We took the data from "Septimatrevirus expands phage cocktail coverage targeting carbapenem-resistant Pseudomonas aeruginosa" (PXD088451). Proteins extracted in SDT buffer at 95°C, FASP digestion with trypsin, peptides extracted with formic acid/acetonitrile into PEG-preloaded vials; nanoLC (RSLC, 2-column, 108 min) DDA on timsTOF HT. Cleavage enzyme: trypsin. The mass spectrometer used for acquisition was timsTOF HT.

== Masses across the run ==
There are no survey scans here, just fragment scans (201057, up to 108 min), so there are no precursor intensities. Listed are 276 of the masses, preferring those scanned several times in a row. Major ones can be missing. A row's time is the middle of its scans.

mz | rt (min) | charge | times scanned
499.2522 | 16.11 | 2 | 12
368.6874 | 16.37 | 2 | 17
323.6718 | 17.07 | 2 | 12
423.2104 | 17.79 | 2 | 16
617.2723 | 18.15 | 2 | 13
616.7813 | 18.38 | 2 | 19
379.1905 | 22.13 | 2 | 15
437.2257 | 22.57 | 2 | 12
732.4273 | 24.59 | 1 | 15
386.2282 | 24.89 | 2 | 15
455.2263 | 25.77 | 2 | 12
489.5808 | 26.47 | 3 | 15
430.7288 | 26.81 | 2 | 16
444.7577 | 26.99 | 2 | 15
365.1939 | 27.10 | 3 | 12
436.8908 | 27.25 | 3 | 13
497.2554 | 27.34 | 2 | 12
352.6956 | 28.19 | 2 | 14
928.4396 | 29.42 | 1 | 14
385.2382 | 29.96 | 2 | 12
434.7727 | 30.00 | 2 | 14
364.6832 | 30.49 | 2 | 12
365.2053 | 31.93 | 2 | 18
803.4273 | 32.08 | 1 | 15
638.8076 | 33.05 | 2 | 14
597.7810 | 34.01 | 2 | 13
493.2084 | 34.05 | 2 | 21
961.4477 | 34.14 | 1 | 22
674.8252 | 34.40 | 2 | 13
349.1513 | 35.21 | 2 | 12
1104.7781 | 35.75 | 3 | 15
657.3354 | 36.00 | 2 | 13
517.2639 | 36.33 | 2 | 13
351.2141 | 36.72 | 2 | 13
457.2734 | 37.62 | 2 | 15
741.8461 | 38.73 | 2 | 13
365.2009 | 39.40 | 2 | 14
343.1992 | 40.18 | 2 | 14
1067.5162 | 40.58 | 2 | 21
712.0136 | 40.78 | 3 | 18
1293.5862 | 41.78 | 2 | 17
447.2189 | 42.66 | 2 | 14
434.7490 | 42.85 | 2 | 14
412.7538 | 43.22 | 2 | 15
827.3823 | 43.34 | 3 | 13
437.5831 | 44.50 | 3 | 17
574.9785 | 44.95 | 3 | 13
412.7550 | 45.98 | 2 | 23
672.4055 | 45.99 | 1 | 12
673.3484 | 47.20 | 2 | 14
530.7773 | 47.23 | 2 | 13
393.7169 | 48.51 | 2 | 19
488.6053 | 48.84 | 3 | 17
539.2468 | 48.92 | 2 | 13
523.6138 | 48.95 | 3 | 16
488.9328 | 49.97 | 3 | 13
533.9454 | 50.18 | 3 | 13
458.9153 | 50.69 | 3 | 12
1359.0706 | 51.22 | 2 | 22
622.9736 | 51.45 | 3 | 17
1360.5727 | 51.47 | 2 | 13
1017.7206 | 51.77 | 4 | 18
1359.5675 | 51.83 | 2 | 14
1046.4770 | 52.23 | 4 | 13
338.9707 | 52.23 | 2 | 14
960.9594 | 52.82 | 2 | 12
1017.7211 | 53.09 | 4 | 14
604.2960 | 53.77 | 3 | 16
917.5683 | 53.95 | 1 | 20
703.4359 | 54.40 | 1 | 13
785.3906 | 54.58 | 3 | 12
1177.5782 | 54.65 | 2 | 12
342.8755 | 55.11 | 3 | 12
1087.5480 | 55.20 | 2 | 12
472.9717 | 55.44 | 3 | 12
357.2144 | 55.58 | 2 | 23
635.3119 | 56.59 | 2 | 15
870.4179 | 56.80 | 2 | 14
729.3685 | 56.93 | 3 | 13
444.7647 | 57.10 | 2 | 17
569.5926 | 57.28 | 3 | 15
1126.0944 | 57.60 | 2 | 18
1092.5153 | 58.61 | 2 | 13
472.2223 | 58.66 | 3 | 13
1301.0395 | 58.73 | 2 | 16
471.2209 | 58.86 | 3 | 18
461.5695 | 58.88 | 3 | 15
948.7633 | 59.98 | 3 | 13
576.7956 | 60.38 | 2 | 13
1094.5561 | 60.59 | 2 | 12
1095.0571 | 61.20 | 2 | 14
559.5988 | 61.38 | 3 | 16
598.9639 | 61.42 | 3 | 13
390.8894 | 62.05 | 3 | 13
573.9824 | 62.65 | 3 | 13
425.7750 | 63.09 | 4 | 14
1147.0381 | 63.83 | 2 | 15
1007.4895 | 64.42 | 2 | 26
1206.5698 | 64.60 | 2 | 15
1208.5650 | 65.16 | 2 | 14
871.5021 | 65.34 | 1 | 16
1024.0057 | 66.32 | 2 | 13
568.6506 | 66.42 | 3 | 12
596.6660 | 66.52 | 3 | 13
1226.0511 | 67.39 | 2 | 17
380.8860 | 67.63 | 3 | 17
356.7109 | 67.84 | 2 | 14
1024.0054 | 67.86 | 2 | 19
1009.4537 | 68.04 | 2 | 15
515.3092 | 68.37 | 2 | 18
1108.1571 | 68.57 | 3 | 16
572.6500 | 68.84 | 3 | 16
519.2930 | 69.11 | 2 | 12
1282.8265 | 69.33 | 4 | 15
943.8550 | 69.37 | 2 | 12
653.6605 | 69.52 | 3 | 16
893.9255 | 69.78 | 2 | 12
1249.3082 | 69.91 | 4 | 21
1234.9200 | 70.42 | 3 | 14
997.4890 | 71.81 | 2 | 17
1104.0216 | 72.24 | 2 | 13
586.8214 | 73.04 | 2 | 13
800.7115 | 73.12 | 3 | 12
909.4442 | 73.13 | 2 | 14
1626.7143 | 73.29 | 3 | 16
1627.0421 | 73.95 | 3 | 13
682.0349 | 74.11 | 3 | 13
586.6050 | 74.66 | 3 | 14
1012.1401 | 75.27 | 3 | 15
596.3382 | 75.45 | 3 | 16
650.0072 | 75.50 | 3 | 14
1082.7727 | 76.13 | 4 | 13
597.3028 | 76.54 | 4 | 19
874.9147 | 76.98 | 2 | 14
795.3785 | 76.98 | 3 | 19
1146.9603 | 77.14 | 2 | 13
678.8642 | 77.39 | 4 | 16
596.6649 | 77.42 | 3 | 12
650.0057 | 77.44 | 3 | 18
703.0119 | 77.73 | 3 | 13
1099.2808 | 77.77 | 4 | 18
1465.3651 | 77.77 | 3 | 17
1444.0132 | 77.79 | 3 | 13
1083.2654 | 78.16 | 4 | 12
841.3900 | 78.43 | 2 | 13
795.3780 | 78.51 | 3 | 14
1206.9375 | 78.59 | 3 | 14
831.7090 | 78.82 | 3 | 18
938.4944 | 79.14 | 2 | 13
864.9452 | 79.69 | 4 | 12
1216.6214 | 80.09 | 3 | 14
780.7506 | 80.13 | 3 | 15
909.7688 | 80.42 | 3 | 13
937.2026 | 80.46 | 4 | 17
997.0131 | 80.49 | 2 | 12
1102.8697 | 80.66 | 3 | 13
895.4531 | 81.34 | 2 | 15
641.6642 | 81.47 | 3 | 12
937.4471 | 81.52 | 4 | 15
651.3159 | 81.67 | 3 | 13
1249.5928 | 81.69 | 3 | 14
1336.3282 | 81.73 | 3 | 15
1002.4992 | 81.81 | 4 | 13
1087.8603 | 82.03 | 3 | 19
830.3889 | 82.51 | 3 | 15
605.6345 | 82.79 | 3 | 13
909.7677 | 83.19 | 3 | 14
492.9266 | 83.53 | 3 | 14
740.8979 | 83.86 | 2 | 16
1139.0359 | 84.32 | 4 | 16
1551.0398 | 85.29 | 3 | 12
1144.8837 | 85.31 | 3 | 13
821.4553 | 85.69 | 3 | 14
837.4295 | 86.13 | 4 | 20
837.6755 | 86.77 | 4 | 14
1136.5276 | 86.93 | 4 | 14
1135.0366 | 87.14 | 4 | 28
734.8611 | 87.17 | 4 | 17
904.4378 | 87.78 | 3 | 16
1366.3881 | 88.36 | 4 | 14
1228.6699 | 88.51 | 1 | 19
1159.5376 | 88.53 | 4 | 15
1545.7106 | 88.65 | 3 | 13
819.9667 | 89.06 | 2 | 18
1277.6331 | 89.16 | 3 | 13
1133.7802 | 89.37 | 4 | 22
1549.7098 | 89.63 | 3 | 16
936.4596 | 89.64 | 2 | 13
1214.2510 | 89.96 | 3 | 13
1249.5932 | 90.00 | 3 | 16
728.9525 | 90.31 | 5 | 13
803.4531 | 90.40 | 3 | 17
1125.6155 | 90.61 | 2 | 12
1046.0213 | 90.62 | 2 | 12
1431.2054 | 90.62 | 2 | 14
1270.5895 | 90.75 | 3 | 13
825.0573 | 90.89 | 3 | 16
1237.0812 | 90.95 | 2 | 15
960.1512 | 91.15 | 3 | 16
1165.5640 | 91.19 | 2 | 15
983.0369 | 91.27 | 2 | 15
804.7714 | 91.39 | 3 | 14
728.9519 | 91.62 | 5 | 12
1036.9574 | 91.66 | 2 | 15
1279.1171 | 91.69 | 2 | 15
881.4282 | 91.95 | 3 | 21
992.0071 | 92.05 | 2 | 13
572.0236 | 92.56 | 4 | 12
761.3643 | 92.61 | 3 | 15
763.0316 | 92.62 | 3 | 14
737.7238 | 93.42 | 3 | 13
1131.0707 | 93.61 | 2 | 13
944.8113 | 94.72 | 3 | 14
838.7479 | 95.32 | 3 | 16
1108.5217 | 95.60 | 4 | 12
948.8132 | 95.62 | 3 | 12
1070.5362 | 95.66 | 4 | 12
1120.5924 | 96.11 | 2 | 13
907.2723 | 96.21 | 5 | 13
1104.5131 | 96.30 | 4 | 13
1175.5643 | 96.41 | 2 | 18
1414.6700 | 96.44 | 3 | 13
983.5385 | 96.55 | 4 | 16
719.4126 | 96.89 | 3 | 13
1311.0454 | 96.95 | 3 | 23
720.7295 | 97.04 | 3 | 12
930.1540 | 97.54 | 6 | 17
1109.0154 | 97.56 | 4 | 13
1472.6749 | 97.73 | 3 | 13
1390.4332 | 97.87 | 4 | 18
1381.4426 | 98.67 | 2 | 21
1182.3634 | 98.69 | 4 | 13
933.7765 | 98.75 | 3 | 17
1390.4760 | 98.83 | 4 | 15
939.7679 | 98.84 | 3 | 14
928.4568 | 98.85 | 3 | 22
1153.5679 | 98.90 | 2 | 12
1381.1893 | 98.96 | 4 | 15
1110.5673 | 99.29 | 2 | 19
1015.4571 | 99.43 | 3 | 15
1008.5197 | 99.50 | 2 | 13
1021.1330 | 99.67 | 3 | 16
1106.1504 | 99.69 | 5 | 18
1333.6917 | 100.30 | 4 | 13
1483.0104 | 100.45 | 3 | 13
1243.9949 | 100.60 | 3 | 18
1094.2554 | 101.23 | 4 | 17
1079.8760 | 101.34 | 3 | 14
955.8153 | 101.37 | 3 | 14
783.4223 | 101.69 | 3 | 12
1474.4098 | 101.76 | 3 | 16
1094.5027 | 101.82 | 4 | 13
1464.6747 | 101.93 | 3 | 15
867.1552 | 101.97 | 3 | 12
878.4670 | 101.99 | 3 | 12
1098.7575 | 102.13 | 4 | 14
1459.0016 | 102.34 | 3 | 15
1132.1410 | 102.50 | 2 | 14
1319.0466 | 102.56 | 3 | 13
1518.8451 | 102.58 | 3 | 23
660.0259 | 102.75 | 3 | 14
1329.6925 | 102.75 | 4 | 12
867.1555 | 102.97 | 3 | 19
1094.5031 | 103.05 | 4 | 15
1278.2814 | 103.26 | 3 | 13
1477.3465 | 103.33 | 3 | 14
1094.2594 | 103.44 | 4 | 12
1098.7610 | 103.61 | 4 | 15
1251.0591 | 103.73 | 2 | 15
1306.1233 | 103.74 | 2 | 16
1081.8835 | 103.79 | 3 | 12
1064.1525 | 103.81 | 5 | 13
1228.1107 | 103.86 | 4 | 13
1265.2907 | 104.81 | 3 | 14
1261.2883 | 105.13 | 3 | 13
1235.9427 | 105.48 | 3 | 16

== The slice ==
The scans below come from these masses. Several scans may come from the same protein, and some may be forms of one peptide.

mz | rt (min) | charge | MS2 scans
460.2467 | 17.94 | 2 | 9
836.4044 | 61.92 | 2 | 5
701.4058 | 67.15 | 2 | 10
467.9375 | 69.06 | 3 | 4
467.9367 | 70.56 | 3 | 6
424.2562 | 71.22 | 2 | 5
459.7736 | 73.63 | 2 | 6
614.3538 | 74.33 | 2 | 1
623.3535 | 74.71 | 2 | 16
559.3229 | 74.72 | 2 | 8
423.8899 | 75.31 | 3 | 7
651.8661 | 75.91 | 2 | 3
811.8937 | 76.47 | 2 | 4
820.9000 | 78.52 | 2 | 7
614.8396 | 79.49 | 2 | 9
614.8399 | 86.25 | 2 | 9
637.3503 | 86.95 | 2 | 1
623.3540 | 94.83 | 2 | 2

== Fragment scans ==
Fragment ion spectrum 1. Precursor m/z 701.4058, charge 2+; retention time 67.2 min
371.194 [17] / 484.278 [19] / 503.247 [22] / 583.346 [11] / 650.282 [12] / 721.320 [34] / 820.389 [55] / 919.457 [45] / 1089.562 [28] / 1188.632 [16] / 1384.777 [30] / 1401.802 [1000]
Peak assignments: precursor at 1401.802; b9^2 at 484.278
Putative IDs: {"RQQAAIGLEIFR": "low, 60%"}
Looks chimeric with: DVVGLVVAM[Oxidation]PDGSK, charge 2, m/z 701.87; its peaks: b4 at 371.194; y5 at 503.247; b6 at 583.346; y6 at 650.282; y7 at 721.320; y8 at 820.389; y9 at 919.457; y11 at 1089.562; y12 at 1188.632

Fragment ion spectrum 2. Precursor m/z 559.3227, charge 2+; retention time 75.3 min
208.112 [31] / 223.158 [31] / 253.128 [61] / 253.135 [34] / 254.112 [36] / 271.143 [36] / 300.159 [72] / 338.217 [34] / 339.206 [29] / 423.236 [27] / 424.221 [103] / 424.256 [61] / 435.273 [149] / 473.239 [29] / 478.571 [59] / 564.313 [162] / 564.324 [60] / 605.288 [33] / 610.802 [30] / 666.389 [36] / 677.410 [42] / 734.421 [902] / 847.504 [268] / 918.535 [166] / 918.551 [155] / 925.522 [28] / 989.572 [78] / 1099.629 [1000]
Peak assignments: y6 at 734.421; y7 at 847.504; y8 at 918.535; y4 at 564.313; y3 at 435.273; b5-NH3 at 424.221; y9 at 989.572; b3-H2O at 253.128; y7^2 at 424.256; y5 at 677.410; b3-NH3 at 254.112; b3 at 271.143; y5^2 at 339.206; b9-H2O at 925.522; b5-H2O at 423.236
Putative IDs: {"QAAIGLEIFR": "high, 99%"}

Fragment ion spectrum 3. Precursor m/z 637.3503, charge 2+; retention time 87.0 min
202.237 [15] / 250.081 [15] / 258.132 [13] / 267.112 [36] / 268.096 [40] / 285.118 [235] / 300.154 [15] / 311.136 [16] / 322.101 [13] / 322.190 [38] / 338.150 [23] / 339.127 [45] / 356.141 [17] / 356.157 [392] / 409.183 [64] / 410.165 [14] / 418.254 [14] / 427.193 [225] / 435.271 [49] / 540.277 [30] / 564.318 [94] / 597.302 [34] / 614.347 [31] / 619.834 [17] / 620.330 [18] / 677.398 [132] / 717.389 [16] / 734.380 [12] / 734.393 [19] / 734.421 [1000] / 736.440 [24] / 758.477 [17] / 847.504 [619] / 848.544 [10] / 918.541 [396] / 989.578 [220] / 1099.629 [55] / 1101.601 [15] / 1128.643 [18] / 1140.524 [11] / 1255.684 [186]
Against scan 2, the neutral mass is about 156.06 Da heavier. The peaks in common include that scan's y3, y4, y5, y6, y7, y8 and y9. Shifted by that mass: that scan's b3 to 427.193 (b4 here).
Peak assignments: y6 at 734.421; y7 at 847.504; y8 at 918.541; b3 at 356.157; b2 at 285.118; b4 at 427.193; y9 at 989.578; y5 at 677.398; y4 at 564.318; b4-H2O at 409.183; y10-H2O at 1099.629; y3 at 435.271; b3-NH3 at 339.127; b2-NH3 at 268.096; y2 at 322.190; b2-H2O at 267.112; b6 at 597.302; b5 at 540.277; b3-H2O at 338.150; y6-NH3 at 717.389; internal GLE at 300.154; b4-NH3 at 410.165
Putative IDs: {"[Formyl]-QQAAIGLEIFR": "fairly high, 85%"}

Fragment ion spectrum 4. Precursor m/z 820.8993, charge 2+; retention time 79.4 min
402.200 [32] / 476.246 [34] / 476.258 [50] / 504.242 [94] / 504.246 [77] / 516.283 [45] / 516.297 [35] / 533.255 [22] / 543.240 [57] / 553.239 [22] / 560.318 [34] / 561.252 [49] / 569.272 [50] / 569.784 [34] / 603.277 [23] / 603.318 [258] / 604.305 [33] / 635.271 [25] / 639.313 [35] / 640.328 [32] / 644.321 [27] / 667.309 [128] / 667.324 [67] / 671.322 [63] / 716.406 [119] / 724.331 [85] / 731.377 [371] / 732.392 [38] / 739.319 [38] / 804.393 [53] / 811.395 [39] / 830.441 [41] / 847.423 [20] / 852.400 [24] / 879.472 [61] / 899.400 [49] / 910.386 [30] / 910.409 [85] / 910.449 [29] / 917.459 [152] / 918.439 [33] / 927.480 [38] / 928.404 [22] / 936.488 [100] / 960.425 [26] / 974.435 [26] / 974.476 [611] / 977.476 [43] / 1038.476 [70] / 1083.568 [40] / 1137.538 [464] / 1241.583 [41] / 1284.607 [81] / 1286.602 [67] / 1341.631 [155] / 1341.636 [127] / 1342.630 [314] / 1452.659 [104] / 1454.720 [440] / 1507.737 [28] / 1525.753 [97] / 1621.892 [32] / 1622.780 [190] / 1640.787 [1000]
Peak assignments: precursor at 1640.787; y9 at 974.476; y10 at 1137.538; y13 at 1454.720; y7 at 731.377; y6 at 603.318; y12 at 1341.631; y8 at 917.459; b6 at 667.309; y14 at 1525.753; b7 at 724.331; b8 at 910.409; y11 at 1284.607; b5 at 504.246; b9 at 1038.476; y12^2 at 671.322; y10^2 at 569.272; y5 at 516.283; a6 at 639.313; y14-H2O at 1507.737
Putative IDs: {"N[Deamidated]AIGFYGWQSGLGNR": "high, 98%"}

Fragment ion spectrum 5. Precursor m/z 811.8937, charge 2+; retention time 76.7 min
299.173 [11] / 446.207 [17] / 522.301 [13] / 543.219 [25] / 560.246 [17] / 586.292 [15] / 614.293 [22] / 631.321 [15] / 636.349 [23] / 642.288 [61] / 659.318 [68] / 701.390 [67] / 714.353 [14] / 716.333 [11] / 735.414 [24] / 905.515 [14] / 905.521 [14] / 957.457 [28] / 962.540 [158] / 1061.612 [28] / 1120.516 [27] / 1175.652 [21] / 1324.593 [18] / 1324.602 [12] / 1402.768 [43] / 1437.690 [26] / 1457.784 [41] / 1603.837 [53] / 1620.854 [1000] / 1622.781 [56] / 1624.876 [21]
Peak assignments: precursor at 1622.781; y9 at 957.457; y10 at 1120.516; y13 at 1437.690; y6 at 586.292; y7 at 714.353; y12 at 1324.602; b3 at 299.173
Putative IDs: {"NAIGFYGWQSGLGN[Ammonia-loss]R": "very low, 35%"}

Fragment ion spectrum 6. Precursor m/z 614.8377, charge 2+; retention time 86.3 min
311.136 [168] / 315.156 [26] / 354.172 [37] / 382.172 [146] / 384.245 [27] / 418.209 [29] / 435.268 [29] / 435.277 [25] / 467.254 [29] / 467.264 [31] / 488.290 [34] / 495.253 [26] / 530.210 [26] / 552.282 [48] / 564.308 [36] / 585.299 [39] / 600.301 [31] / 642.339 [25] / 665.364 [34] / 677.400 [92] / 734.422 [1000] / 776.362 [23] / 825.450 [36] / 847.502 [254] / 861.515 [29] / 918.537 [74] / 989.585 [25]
Against scan 3, the neutral mass is about 45.03 Da lighter. Shared peaks include scan 3's y3, y4, y5, y6, y7, y8 and y9. Shifted by that mass: that scan's b3 to 311.136, b4 to 382.172, b5 to 495.253, b6 to 552.282.
Peak assignments: y6 at 734.422; y7 at 847.502; b3 at 311.136; b4 at 382.172; y5 at 677.400; y8 at 918.537; b6 at 552.282; y4 at 564.308; b7 at 665.364; a5 at 467.264; y3 at 435.268; b5 at 495.253; y9 at 989.585
Putative IDs: {"[Gln->pyro-Glu]-QQAAIGLEIFR": "high, 99%"}

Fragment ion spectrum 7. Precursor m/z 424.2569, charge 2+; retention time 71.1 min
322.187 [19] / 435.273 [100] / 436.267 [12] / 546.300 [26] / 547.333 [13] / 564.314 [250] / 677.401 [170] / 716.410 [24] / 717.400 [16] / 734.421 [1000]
Against scan 2, the neutral mass is about 270.13 Da lighter. Shared peaks include that scan's y3, y4, y5 and y6.
Peak assignments: y6 at 734.421; y4 at 564.314; y5 at 677.401; y3 at 435.273; y4-H2O at 546.300; y6-H2O at 716.410; y2 at 322.187; y6-NH3 at 717.400
Putative IDs: {"IGLEIFR": "high, 99%"}

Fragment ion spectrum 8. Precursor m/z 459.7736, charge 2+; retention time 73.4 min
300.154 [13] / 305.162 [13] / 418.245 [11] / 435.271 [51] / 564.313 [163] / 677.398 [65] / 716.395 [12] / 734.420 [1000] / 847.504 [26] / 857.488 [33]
Against scan 7, this peptide measures about 71.03 Da heavier. Shared peaks include scan 7's y3, y4, y5 and y6.
Peak assignments: y6 at 734.420; y4 at 564.313; y5 at 677.398; y3 at 435.271; y7 at 847.504; internal GLE at 300.154; y2-NH3 at 305.162; y3-NH3 at 418.245
Putative IDs: {"AIGLEIFR": "high, 99%"}

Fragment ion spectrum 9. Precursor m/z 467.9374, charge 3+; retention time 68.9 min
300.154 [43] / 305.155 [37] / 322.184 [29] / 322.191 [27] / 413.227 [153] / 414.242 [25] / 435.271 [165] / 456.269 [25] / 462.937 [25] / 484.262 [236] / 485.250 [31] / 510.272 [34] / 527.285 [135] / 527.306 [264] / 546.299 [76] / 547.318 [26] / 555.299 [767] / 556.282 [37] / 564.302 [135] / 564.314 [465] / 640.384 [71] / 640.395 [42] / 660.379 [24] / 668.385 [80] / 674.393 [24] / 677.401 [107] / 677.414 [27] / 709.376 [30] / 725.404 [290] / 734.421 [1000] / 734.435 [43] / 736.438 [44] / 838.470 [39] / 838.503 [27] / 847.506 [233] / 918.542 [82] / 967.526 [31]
Against scan 2, this peptide measures about 284.16 Da heavier. The peaks in common include scan 2's y3, y4, y5, y6, y7 and y8. Moved by the same mass: that scan's b3 to 555.299 (b5 here).
Peak assignments: y6 at 734.421; b5 at 555.299; y4 at 564.314; b7 at 725.404; a5 at 527.306; b4 at 484.262; y7 at 847.506; y3 at 435.271; b3 at 413.227; y5 at 677.401; y8 at 918.542; b6 at 668.385; y4-H2O at 546.299; internal GLE at 300.154; b9 at 967.526; y2 at 322.184; b8 at 838.503; a4 at 456.269; y5-NH3 at 660.379
Putative IDs: {"RQQAAIGLEIFR": "high, 99%"}

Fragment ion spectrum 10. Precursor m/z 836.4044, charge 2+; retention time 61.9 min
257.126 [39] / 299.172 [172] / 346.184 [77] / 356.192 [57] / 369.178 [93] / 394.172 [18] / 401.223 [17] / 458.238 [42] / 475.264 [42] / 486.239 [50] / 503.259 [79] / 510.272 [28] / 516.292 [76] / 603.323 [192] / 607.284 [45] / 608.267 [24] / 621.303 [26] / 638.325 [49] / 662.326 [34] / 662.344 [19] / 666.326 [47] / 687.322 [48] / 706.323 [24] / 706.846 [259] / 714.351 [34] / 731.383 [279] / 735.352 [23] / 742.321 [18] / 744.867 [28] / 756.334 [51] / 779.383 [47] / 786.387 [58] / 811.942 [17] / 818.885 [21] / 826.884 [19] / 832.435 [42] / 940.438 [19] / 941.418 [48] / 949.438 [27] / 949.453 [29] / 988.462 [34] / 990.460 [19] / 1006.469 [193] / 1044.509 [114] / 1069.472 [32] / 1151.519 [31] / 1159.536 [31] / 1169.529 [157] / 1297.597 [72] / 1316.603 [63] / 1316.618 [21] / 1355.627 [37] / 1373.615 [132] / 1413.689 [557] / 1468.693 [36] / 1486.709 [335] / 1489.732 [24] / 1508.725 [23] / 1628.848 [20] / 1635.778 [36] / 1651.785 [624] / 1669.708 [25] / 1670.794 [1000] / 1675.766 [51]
Compared with scan 4, this peptide measures about 31.01 Da heavier. The peaks in common include that scan's y5, y6 and y7. Shifted by that mass: scan 4's b8 to 941.418, b9 to 1069.472.
Peak assignments: y13 at 1486.709; y7 at 731.383; y9 at 1006.469; y6 at 603.323; b3 at 299.172; y10 at 1169.529; y12 at 1373.615; b5 at 503.259; y3 at 346.184; y5 at 516.292; y11 at 1316.603; b4 at 356.192; b5-NH3 at 486.239; y12^2 at 687.322; b8 at 941.418; y14^2 at 779.383; b6 at 666.326; a5 at 475.264; y12-H2O at 1355.627; y13-H2O at 1468.693; y9-H2O at 988.462; y7-NH3 at 714.351; b9 at 1069.472; y10-H2O at 1151.519; y8 at 949.453; b7-NH3 at 706.323; y13-NH3^2 at 735.352
Putative IDs: {"NAIGFYGW[Dioxidation]QSGLGNR": "fairly high, 90%"}

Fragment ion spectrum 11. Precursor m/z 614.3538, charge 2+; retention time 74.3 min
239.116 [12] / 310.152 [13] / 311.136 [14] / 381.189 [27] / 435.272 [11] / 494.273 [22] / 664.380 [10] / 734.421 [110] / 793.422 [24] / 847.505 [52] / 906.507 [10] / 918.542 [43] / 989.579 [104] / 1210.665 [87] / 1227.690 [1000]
Peak assignments: no assignments
Putative IDs: not identified

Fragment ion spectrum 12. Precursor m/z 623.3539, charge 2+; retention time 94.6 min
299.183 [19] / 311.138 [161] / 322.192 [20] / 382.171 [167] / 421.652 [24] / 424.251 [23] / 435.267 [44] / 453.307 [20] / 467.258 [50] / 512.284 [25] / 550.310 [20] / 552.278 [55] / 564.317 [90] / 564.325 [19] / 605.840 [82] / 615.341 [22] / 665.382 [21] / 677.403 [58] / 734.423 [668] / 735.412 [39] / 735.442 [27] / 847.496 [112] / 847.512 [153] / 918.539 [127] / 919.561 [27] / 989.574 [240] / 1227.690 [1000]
Relative to scan 6, this peptide measures about 17.03 Da heavier. The peaks in common include scan 6's y3, y4, y5, y6, y7, y8 and y9. Moved by the same mass: that scan's b5 to 512.284.
Peak assignments: y6 at 734.423; y9 at 989.574; b4-NH3 at 382.171; b3-NH3 at 311.138; y8 at 918.539; y7 at 847.496; y4 at 564.317; y5 at 677.403; b6-NH3 at 552.278; y3 at 435.267; b5 at 512.284; y7^2 at 424.251; y2 at 322.192; y10-H2O^2 at 550.310
Putative IDs: {"QQAAIGLEIFR": "high, 99%"}

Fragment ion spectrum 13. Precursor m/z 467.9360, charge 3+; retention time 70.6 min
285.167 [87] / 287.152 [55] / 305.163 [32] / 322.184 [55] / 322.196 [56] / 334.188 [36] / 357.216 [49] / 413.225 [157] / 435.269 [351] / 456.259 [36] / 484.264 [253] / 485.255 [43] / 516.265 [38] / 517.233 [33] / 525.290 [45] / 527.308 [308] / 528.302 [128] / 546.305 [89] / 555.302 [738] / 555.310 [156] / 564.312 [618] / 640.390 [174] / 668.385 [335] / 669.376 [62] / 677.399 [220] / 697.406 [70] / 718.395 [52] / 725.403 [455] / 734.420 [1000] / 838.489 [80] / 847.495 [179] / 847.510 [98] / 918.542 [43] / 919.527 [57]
Same precursor as scan 9, but 2 min later. The peaks in common include that scan's b8, y2, y3, y4, y5, y6, y7 and y8.
Peak assignments: y6 at 734.420; b5 at 555.302; y4 at 564.312; b7 at 725.403; y3 at 435.269; b6 at 668.385; a5 at 527.308; b4 at 484.264; y5 at 677.399; a6 at 640.390; b3 at 413.225; y7 at 847.510; y4-H2O at 546.305; b2 at 285.167; b8 at 838.489; a7 at 697.406; y2 at 322.184; y8 at 918.542; y2-NH3 at 305.163
Putative IDs: {"RQQAAIGLEIFR": "high, 99%"}

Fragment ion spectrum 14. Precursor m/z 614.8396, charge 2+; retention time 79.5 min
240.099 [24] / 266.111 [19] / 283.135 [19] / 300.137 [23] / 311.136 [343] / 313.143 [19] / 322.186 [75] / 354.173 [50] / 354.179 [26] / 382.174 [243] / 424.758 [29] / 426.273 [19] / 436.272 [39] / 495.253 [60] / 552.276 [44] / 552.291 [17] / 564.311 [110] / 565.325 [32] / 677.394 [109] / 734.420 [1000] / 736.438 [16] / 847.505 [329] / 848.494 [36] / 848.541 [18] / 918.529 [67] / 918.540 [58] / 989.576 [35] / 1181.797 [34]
Same precursor as scan 6, but 7 min earlier. The peaks in common include scan 6's b5, b6, y4, y5, y6, y7, y8 and y9.
Peak assignments: y6 at 734.420; b3 at 311.136; y7 at 847.505; b4 at 382.174; y4 at 564.311; y5 at 677.394; y2 at 322.186; b5 at 495.253; y8 at 918.540; b6 at 552.276; y9 at 989.576; a4 at 354.179; b2 at 240.099; a3 at 283.135
Putative IDs: {"[Gln->pyro-Glu]-QQAAIGLEIFR": "high, 99%"}

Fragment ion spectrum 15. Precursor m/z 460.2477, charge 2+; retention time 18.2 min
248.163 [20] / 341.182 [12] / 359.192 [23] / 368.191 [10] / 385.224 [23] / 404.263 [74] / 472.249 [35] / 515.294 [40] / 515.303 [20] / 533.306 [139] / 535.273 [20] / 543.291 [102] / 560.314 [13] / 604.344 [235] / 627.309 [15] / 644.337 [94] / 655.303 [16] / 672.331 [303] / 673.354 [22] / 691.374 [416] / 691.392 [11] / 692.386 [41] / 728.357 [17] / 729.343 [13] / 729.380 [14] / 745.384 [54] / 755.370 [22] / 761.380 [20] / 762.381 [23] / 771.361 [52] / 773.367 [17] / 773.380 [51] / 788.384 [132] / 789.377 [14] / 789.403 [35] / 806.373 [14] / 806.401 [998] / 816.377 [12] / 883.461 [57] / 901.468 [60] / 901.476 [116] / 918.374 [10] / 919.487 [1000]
Peak assignments: precursor at 919.487; y7 at 806.401; y6 at 691.374; y5 at 604.344; y4 at 533.306; y7-H2O at 788.384; y3 at 404.263; b7 at 745.384; y4-H2O at 515.294; internal ETK at 359.192; b7-NH3 at 728.357; y7-NH3 at 789.377; internal ETK-H2O at 341.182
Putative IDs: {"LN[Deamidated]SAETKR": "high, 99%"}

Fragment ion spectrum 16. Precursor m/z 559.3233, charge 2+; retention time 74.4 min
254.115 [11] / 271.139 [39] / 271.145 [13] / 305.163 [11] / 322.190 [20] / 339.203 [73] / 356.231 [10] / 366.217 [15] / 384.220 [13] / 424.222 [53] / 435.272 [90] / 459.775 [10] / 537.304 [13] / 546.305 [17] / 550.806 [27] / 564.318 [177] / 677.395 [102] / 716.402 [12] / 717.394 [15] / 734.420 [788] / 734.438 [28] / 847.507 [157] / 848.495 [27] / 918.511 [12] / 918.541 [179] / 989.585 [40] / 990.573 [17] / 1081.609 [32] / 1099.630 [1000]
The same precursor as scan 2. Shared peaks include that scan's y3, y4, y5, y5^2, y6, y7, y8 and y9.
Peak assignments: y6 at 734.420; y8 at 918.541; y4 at 564.318; y7 at 847.507; y5 at 677.395; y3 at 435.272; y5^2 at 339.203; b5-NH3 at 424.222; y9 at 989.585; b3 at 271.139; precursor-NH3^2 at 550.806; y2 at 322.190; y4-H2O at 546.305; b4-H2O at 366.217; y6-NH3 at 717.394; b4 at 384.220; b6-NH3 at 537.304; y6-H2O at 716.402; y2-NH3 at 305.163; b3-NH3 at 254.115; y8^2 at 459.775; a4 at 356.231
Putative IDs: {"QAAIGLEIFR": "high, 99%"}

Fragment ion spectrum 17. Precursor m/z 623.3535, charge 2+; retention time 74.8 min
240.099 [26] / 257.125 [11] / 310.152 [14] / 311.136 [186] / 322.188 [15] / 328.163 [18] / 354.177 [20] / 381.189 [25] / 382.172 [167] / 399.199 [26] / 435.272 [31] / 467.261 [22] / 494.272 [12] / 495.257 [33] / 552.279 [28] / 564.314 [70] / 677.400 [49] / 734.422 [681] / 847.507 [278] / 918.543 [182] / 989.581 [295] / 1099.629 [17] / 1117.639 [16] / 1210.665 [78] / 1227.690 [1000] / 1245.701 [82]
Same precursor as scan 12, but 20 min earlier. The peaks in common include that scan's y2, y3, y4, y5, y6, y7, y8 and y9.
Peak assignments: y6 at 734.422; y9 at 989.581; y7 at 847.507; b3-NH3 at 311.136; y8 at 918.543; b4-NH3 at 382.172; precursor at 1245.701; y4 at 564.314; y5 at 677.400; b5-NH3 at 495.257; y3 at 435.272; b6-NH3 at 552.279; b4 at 399.199; b2-NH3 at 240.099; b4-H2O at 381.189; b3 at 328.163; y10-H2O at 1099.629; y10 at 1117.639; y2 at 322.188; b3-H2O at 310.152; b5-H2O at 494.272; b2 at 257.125
Putative IDs: {"QQAAIGLEIFR": "high, 99%"}

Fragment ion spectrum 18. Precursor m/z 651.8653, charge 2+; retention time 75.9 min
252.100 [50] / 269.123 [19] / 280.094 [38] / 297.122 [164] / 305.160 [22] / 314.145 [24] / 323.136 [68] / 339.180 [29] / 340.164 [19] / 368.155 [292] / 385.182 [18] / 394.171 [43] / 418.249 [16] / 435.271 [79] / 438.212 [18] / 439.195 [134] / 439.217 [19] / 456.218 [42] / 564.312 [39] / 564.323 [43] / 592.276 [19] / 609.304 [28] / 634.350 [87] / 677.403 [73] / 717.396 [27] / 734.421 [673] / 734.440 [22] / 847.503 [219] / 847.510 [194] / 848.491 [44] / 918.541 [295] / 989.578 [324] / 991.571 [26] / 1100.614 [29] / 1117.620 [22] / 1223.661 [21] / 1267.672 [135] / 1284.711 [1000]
Relative to scan 12, the neutral mass is about 57.02 Da heavier. The peaks in common include that scan's y3, y4, y5, y6, y7, y8 and y9.
Peak assignments: y6 at 734.421; y9 at 989.578; y8 at 918.541; b3-NH3 at 368.155; y7 at 847.503; b2-NH3 at 297.122; b4-NH3 at 439.195; y3 at 435.271; y5 at 677.403; b4 at 456.218; y4 at 564.312; y10-NH3 at 1100.614; b6-NH3 at 609.304; y6-NH3 at 717.396; b2 at 314.145; y2-NH3 at 305.160; b4-H2O at 438.212; b3 at 385.182; y3-NH3 at 418.249
Putative IDs: {"[Carbamidomethyl]-QQAAIGLEIFR": "low, 50%"}

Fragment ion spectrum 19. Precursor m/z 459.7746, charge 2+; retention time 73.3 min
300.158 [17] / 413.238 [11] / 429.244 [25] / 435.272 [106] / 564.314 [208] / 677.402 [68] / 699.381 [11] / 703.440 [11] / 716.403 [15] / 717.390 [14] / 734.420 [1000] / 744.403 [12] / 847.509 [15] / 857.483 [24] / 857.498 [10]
The same precursor as scan 8 and at about the same time. Shared peaks include that scan's y3, y4, y5, y6 and y7.
Peak assignments: y6 at 734.420; y4 at 564.314; y3 at 435.272; y5 at 677.402; internal GLE at 300.158; y7 at 847.509; y6-H2O at 716.403; y6-NH3 at 717.390; internal IGLE at 413.238
Putative IDs: {"AIGLEIFR": "high, 99%"}

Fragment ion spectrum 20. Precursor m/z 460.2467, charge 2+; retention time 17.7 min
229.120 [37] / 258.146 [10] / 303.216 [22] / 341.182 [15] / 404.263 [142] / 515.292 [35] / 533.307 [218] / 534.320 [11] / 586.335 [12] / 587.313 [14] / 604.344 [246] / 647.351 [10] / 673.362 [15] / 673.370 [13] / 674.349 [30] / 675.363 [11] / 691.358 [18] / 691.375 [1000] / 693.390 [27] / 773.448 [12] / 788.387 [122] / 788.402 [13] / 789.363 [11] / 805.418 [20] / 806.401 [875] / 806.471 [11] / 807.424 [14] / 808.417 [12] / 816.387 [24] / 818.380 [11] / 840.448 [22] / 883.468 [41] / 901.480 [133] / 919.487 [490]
Same precursor as scan 15 and at about the same time. Shared peaks include that scan's y3, y4, y5, y6 and y7.
Peak assignments: y6 at 691.375; y7 at 806.401; precursor at 919.487; y5 at 604.344; y4 at 533.307; y3 at 404.263; y7-H2O at 788.387; b2 at 229.120; y4-H2O at 515.292; y6-NH3 at 674.349; y2 at 303.216; y6-H2O at 673.362; y5-NH3 at 587.313; y5-H2O at 586.335
Putative IDs: {"LN[Deamidated]SAETKR": "high, 98%"}

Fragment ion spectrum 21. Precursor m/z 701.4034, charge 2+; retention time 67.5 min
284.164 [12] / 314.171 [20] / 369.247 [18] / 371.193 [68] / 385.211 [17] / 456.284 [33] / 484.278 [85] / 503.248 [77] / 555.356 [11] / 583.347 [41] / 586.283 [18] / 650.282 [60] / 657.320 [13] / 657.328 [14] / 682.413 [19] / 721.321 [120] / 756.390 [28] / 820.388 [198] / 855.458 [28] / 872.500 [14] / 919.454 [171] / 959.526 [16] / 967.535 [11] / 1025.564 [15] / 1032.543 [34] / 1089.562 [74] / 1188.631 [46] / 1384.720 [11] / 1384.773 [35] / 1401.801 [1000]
Peak assignments: precursor at 1401.801; b9^2 at 484.278; b9 at 967.535
Putative IDs: {"RQQAAIGLEIFR": "low, 60%"}
Looks chimeric with: DVVGLVVAM[Oxidation]PDGSK, charge 2, m/z 701.87; its peaks: b3 at 314.171; b4 at 371.193; y5 at 503.248; b6 at 583.347; y6 at 650.282; b7 at 682.413; y7 at 721.321; y8 at 820.388; y9 at 919.454; y10 at 1032.543; y11 at 1089.562; y12 at 1188.631

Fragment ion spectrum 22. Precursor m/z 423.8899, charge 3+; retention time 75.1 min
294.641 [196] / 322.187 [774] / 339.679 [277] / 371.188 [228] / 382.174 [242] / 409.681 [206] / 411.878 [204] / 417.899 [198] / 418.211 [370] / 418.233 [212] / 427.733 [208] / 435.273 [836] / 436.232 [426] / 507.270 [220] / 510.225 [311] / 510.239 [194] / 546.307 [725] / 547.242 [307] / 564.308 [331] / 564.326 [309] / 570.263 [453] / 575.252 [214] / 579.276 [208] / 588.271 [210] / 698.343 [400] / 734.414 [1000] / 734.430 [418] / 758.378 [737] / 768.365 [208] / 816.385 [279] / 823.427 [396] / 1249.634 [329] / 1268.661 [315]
Against scan 12, the neutral mass is about 23.95 Da heavier. Recurring here: that scan's y2 and y3. Shifted by that mass, divided by the ion's charge: scan 12's y4 to 588.271, y6 to 758.378, y7^2 to 436.232.
Peak assignments: y3 at 435.273; y2 at 322.187; y6 at 758.378; y4-H2O at 570.263; y7^2 at 436.232; precursor-NH3^3 at 418.211; b4-NH3 at 382.174; y9^2 at 507.270; y4 at 588.271; y4^2 at 294.641
Putative IDs: {"QQAAIGLEIFR, carrying an aluminium ion in place of three protons (+23.958 Da) at an undetermined site": "fairly high, 90%"}

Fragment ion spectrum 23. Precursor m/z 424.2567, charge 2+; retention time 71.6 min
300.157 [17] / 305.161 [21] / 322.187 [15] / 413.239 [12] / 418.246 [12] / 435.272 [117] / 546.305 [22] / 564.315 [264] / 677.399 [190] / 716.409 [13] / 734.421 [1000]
The same precursor as scan 7 and at about the same time. Recurring here: that scan's y2, y3, y4, y5 and y6.
Peak assignments: y6 at 734.421; y4 at 564.315; y5 at 677.399; y3 at 435.272; y4-H2O at 546.305; y2-NH3 at 305.161; internal GLE at 300.157; y2 at 322.187; y6-H2O at 716.409; b4 at 413.239; y3-NH3 at 418.246
Putative IDs: {"IGLEIFR": "high, 99%"}

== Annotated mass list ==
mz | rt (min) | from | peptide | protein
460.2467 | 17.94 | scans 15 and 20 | LN[Deamidated]SAETKR | Capsid and scaffold protein (A0A6M4B771)
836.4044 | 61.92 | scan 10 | NAIGFYGW[Dioxidation]QSGLGNR | Capsid and scaffold protein (A0A6M4B771)
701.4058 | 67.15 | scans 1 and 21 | RQQAAIGLEIFR (uncertain) | Capsid and scaffold protein (A0A6M4B771), if the peptide is right
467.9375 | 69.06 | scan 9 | RQQAAIGLEIFR | Capsid and scaffold protein (A0A6M4B771)
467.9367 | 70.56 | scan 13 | RQQAAIGLEIFR | Capsid and scaffold protein (A0A6M4B771)
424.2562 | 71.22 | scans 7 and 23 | IGLEIFR | Capsid and scaffold protein (A0A6M4B771)
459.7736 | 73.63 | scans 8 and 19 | AIGLEIFR | Capsid and scaffold protein (A0A6M4B771)
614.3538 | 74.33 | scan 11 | unknown | -
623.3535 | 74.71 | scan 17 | QQAAIGLEIFR | Capsid and scaffold protein (A0A6M4B771)
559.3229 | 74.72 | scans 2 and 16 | QAAIGLEIFR | Capsid and scaffold protein (A0A6M4B771)
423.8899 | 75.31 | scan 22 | QQAAIGLEIFR with an aluminium ion in place of three protons (+23.958 Da); the site is not settled | Capsid and scaffold protein (A0A6M4B771)
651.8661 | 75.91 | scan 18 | [Carbamidomethyl]-QQAAIGLEIFR (uncertain) | Capsid and scaffold protein (A0A6M4B771), if the peptide is right
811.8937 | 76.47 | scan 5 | NAIGFYGWQSGLGN[Ammonia-loss]R (only a guess) | Capsid and scaffold protein (A0A6M4B771), if the peptide is right
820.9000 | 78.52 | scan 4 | N[Deamidated]AIGFYGWQSGLGNR | Capsid and scaffold protein (A0A6M4B771)
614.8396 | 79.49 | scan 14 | [Gln->pyro-Glu]-QQAAIGLEIFR | Capsid and scaffold protein (A0A6M4B771)
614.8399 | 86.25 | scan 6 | [Gln->pyro-Glu]-QQAAIGLEIFR | Capsid and scaffold protein (A0A6M4B771)
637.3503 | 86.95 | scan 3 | [Formyl]-QQAAIGLEIFR | Capsid and scaffold protein (A0A6M4B771)
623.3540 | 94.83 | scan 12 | QQAAIGLEIFR | Capsid and scaffold protein (A0A6M4B771)

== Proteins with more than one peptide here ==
- Scans 2, 3, 4, 6, 7, 8, 9, 10, 12, 13, 14, 15, 16, 17, 19, 20, 22 and 23: 7 peptides of Capsid and scaffold protein (A0A6M4B771, Pseudomonas phage Epa15). These scans cover residues 173-206 of its 382 residues. Scans 1, 5, 18 and 21 may belong here too.